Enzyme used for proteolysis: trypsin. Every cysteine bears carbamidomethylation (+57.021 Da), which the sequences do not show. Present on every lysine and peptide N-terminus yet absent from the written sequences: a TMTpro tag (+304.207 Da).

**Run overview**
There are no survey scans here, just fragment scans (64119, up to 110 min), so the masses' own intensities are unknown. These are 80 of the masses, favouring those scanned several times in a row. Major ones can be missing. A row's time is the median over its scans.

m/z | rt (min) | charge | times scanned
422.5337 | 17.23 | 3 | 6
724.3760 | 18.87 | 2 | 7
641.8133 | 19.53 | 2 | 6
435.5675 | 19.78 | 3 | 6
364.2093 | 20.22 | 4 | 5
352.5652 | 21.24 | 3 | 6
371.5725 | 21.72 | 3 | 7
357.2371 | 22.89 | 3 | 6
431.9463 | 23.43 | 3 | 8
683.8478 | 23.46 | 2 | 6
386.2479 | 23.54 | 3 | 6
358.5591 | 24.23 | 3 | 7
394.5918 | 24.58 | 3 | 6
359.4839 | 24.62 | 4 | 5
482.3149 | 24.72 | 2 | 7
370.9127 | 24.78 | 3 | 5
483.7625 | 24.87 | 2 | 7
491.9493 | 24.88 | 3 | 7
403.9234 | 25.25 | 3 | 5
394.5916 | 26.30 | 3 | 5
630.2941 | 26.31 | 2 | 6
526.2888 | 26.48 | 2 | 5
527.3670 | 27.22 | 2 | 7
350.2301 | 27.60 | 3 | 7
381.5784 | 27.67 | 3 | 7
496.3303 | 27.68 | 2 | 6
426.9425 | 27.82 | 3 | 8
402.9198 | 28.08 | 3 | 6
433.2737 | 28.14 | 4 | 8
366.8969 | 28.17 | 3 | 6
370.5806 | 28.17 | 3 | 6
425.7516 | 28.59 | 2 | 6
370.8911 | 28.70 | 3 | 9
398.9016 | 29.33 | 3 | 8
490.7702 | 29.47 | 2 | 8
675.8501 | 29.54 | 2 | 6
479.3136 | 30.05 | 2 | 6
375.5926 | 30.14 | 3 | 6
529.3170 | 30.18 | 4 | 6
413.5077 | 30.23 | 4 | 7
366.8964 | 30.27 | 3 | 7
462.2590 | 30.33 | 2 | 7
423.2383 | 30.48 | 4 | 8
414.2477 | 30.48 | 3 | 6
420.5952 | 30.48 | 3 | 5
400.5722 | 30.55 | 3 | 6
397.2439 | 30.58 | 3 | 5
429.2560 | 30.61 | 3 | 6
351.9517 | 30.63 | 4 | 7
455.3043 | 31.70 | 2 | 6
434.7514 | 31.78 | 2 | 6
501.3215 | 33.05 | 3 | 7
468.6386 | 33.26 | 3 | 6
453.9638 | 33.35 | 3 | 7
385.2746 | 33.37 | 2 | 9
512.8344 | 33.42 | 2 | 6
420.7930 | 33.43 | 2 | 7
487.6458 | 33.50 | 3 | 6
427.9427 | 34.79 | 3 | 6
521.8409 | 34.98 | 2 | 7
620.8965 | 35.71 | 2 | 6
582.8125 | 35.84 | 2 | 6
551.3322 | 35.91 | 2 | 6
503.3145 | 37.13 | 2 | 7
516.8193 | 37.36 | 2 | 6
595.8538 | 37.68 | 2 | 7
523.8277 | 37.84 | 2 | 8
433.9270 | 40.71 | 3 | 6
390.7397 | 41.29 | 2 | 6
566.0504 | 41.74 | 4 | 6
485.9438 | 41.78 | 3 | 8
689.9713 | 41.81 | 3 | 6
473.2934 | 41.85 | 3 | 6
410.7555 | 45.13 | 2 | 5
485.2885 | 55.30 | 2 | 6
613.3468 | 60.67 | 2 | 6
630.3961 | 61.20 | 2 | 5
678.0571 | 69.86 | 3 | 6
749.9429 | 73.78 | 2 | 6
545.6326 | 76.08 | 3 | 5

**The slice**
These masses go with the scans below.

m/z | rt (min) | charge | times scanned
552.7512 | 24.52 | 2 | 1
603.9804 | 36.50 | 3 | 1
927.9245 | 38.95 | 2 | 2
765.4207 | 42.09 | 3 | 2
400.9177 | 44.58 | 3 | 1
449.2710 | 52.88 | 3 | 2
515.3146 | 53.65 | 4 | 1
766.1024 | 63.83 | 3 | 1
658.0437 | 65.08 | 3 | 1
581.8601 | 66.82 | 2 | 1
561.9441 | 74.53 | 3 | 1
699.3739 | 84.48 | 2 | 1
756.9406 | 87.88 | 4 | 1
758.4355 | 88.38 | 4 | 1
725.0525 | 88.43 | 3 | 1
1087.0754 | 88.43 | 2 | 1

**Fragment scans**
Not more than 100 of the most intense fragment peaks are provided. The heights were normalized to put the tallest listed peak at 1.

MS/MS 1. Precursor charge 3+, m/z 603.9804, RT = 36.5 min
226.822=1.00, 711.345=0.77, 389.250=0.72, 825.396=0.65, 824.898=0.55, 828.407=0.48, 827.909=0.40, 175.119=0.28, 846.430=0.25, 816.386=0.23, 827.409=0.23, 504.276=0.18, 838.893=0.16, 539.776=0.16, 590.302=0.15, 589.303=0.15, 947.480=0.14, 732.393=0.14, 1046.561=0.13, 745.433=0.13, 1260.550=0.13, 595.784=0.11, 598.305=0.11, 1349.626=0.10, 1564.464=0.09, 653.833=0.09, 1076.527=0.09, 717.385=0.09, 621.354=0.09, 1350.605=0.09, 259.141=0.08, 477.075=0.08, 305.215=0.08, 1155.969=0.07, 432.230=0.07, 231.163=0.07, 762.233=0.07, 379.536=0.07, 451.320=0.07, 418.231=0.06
Ranking:
1. RGSEETNEVDLTR (very high)
Assigned peaks: y1 175.119; y3 389.250; y4 504.276; y6 732.393; y7 846.430; y8 947.480; y9 1076.527; y12 1349.626; b1++ 231.163; b5++ 432.230; b7++ 539.776; b9++ 653.833; b10++ 711.345; y2-NH3 259.141; b4-NH3 717.385; b8-NH3++ 595.784; parent-NH3+++ 598.305; intact tag 305.215

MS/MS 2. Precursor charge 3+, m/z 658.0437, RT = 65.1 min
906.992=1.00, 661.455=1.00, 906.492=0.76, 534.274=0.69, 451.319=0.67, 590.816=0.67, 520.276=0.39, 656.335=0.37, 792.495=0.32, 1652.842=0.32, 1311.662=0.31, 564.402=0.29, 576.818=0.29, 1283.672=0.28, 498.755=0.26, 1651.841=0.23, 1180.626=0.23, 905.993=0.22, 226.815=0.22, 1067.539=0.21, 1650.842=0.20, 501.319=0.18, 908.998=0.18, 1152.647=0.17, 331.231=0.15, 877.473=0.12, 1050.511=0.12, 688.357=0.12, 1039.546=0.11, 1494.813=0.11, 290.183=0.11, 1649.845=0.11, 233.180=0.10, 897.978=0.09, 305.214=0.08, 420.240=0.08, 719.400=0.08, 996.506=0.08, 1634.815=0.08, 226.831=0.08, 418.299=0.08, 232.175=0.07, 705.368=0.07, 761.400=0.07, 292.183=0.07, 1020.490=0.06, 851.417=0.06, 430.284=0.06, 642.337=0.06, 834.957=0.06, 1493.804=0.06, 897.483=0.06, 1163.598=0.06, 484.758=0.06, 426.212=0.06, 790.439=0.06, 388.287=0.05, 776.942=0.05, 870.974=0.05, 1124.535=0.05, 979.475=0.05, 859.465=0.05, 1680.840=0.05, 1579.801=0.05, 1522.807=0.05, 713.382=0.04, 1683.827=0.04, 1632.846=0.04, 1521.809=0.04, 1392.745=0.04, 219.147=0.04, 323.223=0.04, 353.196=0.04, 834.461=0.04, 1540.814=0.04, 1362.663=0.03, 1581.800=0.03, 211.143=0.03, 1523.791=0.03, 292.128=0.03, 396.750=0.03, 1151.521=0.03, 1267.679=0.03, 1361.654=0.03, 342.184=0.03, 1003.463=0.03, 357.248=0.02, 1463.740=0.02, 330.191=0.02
Ranking:
1. DREYQAIMPLK (very high)
Assigned peaks: y1 451.319; y2 564.402; y3 661.455; y3++ 331.231; y4 792.495; y4++ 396.750; y10++ 776.942; b1 420.240; b3++ 353.196; b5 996.506; b5++ 498.755; b6 1067.539; b6++ 534.274; b7 1180.626; b7++ 590.816; b8 1311.662; b8++ 656.335; b10 1521.809; b10++ 761.400; b3-NH3 688.357; b4-NH3 851.417; b4-NH3++ 426.212; b5-NH3 979.475; b6-NH3 1050.511; b7-NH3 1163.598; a6 1039.546; a8 1283.672; a10 1493.804; internal-PL 211.143; internal-YQ 292.128; internal-IMP 342.184; intact tag 305.214; b10 M+1 1522.807

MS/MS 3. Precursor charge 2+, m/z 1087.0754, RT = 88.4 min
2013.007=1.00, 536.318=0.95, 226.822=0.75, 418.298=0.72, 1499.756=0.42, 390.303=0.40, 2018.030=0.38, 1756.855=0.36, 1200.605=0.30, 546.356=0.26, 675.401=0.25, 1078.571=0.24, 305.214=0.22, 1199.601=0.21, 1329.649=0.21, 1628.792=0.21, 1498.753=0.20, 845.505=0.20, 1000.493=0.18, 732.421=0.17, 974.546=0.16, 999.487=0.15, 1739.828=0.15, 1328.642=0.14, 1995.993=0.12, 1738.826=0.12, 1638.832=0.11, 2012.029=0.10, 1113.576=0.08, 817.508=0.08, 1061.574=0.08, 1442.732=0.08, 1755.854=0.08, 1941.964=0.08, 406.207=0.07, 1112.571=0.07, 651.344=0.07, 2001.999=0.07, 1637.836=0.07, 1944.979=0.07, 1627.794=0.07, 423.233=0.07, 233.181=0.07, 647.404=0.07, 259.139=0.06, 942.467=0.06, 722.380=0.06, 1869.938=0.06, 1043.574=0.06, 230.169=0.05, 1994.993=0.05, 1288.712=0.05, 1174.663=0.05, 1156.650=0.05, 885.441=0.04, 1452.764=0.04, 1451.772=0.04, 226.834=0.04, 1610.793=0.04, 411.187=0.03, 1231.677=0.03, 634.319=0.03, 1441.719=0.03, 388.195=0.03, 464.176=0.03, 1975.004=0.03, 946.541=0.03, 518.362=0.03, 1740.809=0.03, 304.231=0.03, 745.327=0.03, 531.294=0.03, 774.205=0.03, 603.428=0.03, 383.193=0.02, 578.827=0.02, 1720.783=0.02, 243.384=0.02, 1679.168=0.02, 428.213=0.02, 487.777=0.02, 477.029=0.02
Ranking:
1. IQEGIESLGGYADIFTR (very high)
Assigned peaks: y3 423.233; y4 536.318; y5 651.344; y6 722.380; y7 885.441; y8 942.467; y9 999.487; y10 1112.571; y11 1199.601; y12 1328.642; y13 1441.719; y14 1498.753; y15 1627.794; y16 1755.854; b1 418.298; b2 546.356; b3 675.401; b4 732.421; b5 845.505; b6 974.546; b7 1061.574; b8 1174.663; b9 1231.677; b10 1288.712; b11 1451.772; b13 1637.836; y2-NH3 259.139; y3-NH3 406.207; y5-NH3 634.319; y16-NH3 1738.826; b7-H2O 1043.574; b8-H2O 1156.650; a1 390.303; a2 518.362; a3 647.404; a5 817.508; parent-NH3++ 1078.571; internal-QEGI 428.213; intact tag 305.214; y9 M+1 1000.493; y10 M+1 1113.576; y11 M+1 1200.605; y12 M+1 1329.649; b11 M+1 1452.764; b13 M+1 1638.832; y16-NH3 M+1 1739.828

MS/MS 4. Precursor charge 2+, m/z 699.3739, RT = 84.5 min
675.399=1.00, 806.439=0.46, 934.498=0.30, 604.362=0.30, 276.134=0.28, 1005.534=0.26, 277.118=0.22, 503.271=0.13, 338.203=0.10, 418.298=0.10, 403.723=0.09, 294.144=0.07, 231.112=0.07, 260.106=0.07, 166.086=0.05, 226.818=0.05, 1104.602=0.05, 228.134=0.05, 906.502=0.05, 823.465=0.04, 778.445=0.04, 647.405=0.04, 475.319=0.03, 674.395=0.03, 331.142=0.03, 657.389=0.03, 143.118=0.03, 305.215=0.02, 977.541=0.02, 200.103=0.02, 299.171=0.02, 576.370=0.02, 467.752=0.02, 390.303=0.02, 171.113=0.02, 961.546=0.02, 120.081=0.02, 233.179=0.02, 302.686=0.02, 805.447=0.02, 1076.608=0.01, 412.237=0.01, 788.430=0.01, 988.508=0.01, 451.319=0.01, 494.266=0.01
Ranking:
1. LGEAMQAVQF (very high)
Assigned peaks: y1 166.086; y2 294.144; b1 418.298; b2 475.319; b3 604.362; b4 675.399; b5 806.439; b6 934.498; b7 1005.534; b8 1104.602; y2-H2O 276.134; y2-NH3 277.118; b4-H2O 657.389; b5-H2O 788.430; b7-NH3 988.508; a1 390.303; a3 576.370; a4 647.405; a5 778.445; a6 906.502; a7 977.541; a8 1076.608; internal-AV-CO 143.118; internal-AV 171.113; internal-QA 200.103; internal-VQ 228.134; internal-MQ 260.106; internal-QAV 299.171; internal-AMQ 331.142; immonium F 120.081; intact tag 305.215

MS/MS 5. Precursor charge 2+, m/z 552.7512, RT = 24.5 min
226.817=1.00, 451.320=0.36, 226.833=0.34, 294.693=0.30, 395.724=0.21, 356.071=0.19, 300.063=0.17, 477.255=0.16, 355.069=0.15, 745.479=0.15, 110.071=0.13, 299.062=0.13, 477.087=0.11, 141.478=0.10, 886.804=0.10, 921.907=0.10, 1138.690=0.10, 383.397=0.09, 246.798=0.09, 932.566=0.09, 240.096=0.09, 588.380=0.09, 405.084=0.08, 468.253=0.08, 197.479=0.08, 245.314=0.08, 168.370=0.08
Ranking: not identified

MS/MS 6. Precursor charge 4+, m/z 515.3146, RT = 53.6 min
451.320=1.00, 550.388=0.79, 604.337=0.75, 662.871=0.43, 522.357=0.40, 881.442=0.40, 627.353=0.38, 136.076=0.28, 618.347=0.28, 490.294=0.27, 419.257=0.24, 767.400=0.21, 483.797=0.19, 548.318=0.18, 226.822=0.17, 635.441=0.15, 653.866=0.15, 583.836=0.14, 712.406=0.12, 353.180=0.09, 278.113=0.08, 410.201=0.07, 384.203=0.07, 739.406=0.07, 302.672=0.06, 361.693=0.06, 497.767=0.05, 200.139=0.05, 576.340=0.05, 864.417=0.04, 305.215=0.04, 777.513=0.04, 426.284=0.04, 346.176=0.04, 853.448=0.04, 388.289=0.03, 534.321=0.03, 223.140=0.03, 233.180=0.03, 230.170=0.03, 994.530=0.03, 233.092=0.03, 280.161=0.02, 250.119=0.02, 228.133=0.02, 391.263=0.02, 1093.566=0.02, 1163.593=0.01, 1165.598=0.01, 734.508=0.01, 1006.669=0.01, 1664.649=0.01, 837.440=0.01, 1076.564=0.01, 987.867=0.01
Ranking:
1. KNDEASAVLAK (very high)
Assigned peaks: y1 451.320; y2 522.357; y3 635.441; y4 734.508; b2++ 426.284; b3++ 483.797; b4++ 548.318; b5++ 583.836; b6++ 627.353; b7++ 662.871; b8++ 712.406; b6-H2O++ 618.347; b7-H2O++ 653.866; intact tag 305.215
Probably mixed in: NANYNIVK (3+), giving b2 490.294; y2 550.388; b3 604.337; b4 767.400; y4 777.513; b5 881.442; b6 994.530

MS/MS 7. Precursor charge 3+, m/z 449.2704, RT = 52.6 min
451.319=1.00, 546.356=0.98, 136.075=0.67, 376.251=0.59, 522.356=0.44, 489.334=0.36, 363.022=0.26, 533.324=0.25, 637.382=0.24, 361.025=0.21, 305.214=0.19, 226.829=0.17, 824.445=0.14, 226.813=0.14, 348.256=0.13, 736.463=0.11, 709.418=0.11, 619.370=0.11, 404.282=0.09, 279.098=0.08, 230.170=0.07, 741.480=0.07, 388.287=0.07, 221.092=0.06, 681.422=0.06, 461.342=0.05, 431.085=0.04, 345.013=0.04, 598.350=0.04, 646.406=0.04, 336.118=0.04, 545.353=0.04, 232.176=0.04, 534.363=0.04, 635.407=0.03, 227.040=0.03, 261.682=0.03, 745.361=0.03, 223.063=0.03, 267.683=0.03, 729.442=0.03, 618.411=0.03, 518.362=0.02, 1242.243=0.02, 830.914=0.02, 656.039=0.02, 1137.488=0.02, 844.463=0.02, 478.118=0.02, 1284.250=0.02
Ranking:
1. ALGYDAK (high)
Assigned peaks: y1 451.319; y2 522.356; y2++ 261.682; y3 637.382; b1 376.251; b2 489.334; b3 546.356; b4 709.418; b5 824.445; y3-H2O 619.370; a1 348.256; a2 461.342; a3 518.362; a4 681.422; internal-GY 221.092; internal-YD 279.098; internal-GYD 336.118; immonium Y 136.075; intact tag 305.214

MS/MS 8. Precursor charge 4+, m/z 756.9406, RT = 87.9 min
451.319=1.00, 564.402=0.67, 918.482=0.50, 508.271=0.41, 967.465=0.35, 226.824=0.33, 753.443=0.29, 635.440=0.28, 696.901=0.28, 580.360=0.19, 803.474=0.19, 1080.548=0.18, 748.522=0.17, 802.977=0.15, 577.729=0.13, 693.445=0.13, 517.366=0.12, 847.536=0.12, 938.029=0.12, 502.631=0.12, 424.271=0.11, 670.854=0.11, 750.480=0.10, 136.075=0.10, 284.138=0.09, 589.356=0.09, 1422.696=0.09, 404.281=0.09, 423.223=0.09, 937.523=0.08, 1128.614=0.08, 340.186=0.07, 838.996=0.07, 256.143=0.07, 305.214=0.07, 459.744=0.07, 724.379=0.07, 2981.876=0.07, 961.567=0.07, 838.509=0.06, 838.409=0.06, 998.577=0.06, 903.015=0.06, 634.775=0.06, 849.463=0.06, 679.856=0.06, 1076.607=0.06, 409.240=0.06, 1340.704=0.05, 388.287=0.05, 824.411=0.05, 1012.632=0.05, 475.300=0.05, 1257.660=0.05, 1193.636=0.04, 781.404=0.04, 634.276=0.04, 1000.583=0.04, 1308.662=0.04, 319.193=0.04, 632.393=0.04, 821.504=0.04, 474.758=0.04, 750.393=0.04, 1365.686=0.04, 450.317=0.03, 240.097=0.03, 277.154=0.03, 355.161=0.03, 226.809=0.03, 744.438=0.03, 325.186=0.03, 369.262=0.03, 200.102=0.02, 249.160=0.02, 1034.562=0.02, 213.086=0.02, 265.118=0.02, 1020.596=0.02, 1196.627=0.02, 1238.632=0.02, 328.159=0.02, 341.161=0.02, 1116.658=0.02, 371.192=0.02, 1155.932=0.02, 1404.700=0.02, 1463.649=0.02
Ranking: unknown

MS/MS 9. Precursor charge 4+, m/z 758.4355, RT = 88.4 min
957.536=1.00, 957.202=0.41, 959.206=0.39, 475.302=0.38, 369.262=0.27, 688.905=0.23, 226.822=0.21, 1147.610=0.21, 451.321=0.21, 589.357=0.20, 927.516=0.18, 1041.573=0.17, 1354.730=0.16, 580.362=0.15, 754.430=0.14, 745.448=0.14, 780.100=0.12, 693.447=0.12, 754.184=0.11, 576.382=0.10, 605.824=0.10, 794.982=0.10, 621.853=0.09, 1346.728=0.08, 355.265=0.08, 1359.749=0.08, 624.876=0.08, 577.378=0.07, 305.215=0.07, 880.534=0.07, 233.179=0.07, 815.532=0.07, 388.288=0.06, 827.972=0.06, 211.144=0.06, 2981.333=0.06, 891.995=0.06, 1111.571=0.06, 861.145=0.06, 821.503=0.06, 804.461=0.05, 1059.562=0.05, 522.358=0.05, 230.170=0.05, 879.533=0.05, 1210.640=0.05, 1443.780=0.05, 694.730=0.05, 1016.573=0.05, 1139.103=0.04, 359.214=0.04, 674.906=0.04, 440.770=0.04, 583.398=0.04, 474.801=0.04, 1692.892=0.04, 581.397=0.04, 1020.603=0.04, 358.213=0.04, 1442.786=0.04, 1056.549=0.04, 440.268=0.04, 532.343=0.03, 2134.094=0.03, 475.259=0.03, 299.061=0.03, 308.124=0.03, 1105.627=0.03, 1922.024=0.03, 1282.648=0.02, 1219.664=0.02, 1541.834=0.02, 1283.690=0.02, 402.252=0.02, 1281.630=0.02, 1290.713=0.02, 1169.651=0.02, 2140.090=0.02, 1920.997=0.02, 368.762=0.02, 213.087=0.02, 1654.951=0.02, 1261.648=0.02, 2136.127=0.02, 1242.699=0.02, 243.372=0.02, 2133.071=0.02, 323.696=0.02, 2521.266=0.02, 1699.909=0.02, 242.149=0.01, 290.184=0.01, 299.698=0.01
Ranking: no reliable match

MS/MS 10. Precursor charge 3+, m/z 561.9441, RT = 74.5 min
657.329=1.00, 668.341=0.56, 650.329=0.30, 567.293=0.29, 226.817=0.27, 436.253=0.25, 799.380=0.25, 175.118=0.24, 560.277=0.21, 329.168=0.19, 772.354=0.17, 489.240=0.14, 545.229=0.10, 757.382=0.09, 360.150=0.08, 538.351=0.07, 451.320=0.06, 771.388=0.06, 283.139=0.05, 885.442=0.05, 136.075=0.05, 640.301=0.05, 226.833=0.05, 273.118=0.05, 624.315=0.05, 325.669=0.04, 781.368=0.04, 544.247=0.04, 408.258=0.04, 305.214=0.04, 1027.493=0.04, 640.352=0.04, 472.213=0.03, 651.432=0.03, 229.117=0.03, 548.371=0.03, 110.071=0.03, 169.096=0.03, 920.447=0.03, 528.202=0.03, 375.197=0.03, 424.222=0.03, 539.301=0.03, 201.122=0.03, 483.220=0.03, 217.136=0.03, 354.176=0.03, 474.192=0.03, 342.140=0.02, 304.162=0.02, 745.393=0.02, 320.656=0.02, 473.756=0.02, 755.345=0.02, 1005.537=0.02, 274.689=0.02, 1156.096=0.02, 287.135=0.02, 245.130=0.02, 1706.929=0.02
Ranking:
1. MMTMLDPANAER (very high)
Assigned peaks: y1 175.118; y2 304.162; y3 375.197; y4 489.240; y5 560.277; y6 657.329; y6++ 329.168; y7 772.354; y8 885.442; b1 436.253; b2 567.293; b3 668.341; b4 799.380; b6 1027.493; y2-NH3 287.135; y4-NH3 472.213; y6-NH3 640.301; y6-NH3++ 320.656; b3-H2O 650.329; b4-H2O 781.368; a1 408.258; a2 539.301; a3 640.352; a4 771.388; internal-PA 169.096; internal-LD-CO 201.122; internal-ML-CO 217.136; internal-LD 229.117; internal-ML 245.130; internal-PAN 283.139; internal-PANA 354.176; internal-PANAE 483.220; intact tag 305.214

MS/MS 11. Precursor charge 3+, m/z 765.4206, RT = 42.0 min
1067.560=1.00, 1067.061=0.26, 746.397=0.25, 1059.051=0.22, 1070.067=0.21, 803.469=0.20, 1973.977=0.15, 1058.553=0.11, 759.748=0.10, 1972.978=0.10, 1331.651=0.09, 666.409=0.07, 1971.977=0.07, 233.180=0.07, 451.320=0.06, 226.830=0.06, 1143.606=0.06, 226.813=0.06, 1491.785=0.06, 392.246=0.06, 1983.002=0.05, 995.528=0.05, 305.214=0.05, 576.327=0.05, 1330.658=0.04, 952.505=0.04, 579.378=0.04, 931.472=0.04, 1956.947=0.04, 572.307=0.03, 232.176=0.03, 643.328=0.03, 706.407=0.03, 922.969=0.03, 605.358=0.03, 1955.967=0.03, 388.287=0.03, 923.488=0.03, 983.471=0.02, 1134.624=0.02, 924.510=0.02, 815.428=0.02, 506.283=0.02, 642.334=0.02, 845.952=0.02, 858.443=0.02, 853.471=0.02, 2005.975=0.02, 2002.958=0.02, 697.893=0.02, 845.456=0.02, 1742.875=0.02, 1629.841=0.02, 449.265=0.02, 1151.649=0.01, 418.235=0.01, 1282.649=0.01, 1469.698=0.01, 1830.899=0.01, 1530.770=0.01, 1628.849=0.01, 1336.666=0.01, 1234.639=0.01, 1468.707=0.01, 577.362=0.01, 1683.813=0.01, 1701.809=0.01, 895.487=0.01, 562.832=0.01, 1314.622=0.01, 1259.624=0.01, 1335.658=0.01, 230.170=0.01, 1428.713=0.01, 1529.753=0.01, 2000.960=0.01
Ranking:
1. SGGVTFAARPQDHSQK (very high)
Assigned peaks: y1 451.320; y2 579.378; y3 666.409; y4 803.469; y7 1143.606; y7++ 572.307; y12++ 845.456; b1 392.246; b2 449.265; b4 605.358; b5 706.407; b6 853.471; b7 924.510; b9 1151.649; b9++ 576.327; b12 1491.785; b12++ 746.397; b13 1628.849; b14++ 858.443; b9-NH3 1134.624; a4 577.362; parent-NH3+++ 759.748; intact tag 305.214; y12++ M+1 845.952; b13 M+1 1629.841

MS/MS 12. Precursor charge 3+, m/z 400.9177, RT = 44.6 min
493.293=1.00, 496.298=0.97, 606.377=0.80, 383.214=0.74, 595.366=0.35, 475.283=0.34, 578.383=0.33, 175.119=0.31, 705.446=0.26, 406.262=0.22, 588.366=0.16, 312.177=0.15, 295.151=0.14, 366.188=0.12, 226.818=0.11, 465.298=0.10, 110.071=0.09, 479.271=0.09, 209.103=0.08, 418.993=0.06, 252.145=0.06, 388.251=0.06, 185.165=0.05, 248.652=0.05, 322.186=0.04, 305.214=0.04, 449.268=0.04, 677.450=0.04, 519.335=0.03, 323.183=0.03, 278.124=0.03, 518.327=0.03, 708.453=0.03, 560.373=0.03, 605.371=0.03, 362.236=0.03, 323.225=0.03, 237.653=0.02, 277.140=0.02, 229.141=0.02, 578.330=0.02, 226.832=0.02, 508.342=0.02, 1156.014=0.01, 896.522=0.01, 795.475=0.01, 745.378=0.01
Ranking:
1. TSLVIAHR (very high)
Assigned peaks: y1 175.119; y2 312.177; y3 383.214; y4 496.298; y4++ 248.652; y5 595.366; y6 708.453; y7 795.475; b1 406.262; b2 493.293; b3 606.377; b4 705.446; y2-NH3 295.151; y3-NH3 366.188; y4-NH3 479.271; b2-H2O 475.283; b3-H2O 588.366; a2 465.298; a3 578.383; a4 677.450; internal-AH 209.103; internal-IAH 322.186; immonium H 110.071; intact tag 305.214

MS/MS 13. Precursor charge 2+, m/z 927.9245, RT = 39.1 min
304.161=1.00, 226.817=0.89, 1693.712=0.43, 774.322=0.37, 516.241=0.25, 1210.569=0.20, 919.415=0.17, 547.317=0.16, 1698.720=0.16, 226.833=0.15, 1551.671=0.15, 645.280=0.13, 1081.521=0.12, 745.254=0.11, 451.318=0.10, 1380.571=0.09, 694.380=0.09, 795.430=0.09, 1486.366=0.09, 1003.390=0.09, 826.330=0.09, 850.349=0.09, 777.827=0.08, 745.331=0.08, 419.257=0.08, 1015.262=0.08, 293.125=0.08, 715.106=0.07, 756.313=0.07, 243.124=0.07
Ranking:
1. NQFTGNDEEPDER (very high)
Assigned peaks: y2 304.161; y4 516.241; y5 645.280; y6 774.322; y8 1003.390; b1 419.257; b2 547.317; b3 694.380; b4 795.430; b7 1081.521; b8 1210.569; b11 1551.671; y6-H2O 756.313; parent-NH3++ 919.415

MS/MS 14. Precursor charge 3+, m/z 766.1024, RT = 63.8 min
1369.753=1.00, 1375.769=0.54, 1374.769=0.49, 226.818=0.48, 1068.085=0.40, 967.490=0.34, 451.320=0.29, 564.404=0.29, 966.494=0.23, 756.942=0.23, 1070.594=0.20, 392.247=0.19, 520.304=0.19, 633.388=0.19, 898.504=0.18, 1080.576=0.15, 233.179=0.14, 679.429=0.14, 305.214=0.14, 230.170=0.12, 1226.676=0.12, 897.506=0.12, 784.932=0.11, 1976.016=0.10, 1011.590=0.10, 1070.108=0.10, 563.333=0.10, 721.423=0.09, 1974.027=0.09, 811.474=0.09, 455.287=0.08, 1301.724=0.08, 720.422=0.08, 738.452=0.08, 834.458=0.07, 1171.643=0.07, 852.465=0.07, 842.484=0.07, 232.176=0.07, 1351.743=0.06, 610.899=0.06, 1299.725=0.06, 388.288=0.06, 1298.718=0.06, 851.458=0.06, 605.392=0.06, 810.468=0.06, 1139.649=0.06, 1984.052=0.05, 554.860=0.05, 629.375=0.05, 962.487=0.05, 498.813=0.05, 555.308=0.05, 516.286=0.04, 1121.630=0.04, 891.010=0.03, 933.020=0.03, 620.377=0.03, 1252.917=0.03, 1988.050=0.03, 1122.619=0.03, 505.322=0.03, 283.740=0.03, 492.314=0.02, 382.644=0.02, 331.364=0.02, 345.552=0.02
Ranking:
1. QKMEISENVINQVR (high)
Assigned peaks: y4 516.286; y5 629.375; y7 842.484; y10 1171.643; b3++ 498.813; b4++ 563.333; b8++ 784.932; b9++ 834.458; b10++ 891.010; intact tag 305.214
Probably mixed in: SQLSMDLK (2+), giving y1 451.320; b2 520.304; y2 564.404; b3 633.388; y3 679.429; b4 720.422; y4 810.468; b5 851.458; y5 897.506; b6 966.494

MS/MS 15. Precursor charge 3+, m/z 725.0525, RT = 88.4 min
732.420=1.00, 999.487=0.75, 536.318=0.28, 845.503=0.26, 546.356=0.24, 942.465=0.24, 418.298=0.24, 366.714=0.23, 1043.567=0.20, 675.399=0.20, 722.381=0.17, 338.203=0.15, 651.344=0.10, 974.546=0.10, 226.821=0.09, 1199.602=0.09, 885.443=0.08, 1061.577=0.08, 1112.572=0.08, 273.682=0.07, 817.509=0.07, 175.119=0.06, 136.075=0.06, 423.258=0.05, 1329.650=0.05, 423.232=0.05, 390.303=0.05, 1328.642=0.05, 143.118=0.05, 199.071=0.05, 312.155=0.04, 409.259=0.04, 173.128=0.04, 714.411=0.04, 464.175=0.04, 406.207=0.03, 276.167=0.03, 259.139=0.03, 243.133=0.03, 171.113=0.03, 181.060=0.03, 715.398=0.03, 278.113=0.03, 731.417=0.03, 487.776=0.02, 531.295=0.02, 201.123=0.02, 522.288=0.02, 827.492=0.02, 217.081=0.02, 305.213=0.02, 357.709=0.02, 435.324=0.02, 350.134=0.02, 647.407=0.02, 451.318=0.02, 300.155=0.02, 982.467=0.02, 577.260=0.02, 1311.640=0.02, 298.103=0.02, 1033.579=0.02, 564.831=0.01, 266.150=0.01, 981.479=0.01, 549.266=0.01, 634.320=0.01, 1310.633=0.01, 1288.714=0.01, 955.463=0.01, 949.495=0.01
Same neutral mass as scan 3, at another charge and at about the same time. Shared peaks include scan 3's y5, y6, y7, y8, y9, y10, y11 and y12.
Ranking:
1. IQEGIESLGGYADIFTR (very high)
Assigned peaks: y1 175.119; y2 276.167; y3 423.232; y4 536.318; y5 651.344; y6 722.381; y7 885.443; y8 942.465; y9 999.487; y10 1112.572; y11 1199.602; y12 1328.642; b1 418.298; b2 546.356; b3 675.399; b4 732.420; b5 845.503; b6 974.546; b7 1061.577; b10 1288.714; y2-NH3 259.139; y3-NH3 406.207; y5-NH3 634.320; y9-H2O 981.479; y9-NH3 982.467; y12-H2O 1310.633; b4-H2O 714.411; b4-NH3 715.398; b5-H2O 827.492; b7-H2O 1043.567; a1 390.303; a3 647.407; a5 817.509; a7 1033.579; internal-GI-CO 143.118; internal-GI 171.113; internal-SL-CO 173.128; internal-ES-H2O 199.071; internal-SL 201.123; internal-ES 217.081; internal-IE 243.133; internal-GGY 278.113; internal-EGI 300.155; internal-YAD 350.134; immonium Y 136.075; intact tag 305.213; y12-H2O M+1 1311.640; y12 M+1 1329.650

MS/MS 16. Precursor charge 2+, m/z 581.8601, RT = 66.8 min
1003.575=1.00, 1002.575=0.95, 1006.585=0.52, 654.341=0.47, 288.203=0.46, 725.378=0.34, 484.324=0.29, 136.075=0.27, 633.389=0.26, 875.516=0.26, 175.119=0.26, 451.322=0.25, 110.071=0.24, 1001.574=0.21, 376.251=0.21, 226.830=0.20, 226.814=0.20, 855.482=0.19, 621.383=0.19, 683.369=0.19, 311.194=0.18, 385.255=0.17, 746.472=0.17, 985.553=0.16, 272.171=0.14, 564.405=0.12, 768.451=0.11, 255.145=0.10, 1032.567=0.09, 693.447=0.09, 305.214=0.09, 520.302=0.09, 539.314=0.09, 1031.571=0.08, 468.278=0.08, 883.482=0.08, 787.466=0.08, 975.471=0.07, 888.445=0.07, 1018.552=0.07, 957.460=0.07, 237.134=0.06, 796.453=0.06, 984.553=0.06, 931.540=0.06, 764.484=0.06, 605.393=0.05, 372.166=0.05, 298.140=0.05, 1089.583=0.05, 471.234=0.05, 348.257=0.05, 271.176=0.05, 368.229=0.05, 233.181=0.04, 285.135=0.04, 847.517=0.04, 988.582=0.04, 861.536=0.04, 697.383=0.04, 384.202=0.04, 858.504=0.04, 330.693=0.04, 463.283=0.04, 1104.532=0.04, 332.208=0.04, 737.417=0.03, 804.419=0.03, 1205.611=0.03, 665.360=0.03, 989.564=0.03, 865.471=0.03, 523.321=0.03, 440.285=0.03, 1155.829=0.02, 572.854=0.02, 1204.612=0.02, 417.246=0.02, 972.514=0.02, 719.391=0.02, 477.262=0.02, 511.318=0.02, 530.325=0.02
Ranking:
1. ASGLLELR (very high)
Assigned peaks: y1 175.119; y2 288.203; y3 417.246; y4 530.325; y7 787.466; b1 376.251; b2 463.283; b3 520.302; b4 633.389; b5 746.472; b6 875.516; y2-NH3 271.176; a1 348.257; a4 605.393; a6 847.517; parent-H2O++ 572.854; intact tag 305.214
Probably mixed in: AYDAYSFHVLPR (3+), giving y2 272.171; y3 385.255; y4 484.324; b2 539.314; y5 621.383; b3 654.341; b4 725.378; y6 768.451; y7 855.482; b5 888.445; b6 975.471; y8 1018.552; y9 1089.583; y10 1204.612

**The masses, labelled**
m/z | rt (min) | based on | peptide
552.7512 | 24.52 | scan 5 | unlabelled
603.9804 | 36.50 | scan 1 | RGSEETNEVDLTR
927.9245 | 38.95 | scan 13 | NQFTGNDEEPDER
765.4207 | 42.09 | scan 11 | SGGVTFAARPQDHSQK
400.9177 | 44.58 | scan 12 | TSLVIAHR
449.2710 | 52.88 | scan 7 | ALGYDAK
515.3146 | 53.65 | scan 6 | KNDEASAVLAK
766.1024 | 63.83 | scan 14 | QKMEISENVINQVR
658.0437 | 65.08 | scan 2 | DREYQAIMPLK
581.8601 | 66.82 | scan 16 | ASGLLELR
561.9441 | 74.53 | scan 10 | MMTMLDPANAER
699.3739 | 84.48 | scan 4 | LGEAMQAVQF
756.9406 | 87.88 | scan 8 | unlabelled
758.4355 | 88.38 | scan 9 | unlabelled
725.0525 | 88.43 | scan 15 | IQEGIESLGGYADIFTR
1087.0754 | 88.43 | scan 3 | IQEGIESLGGYADIFTR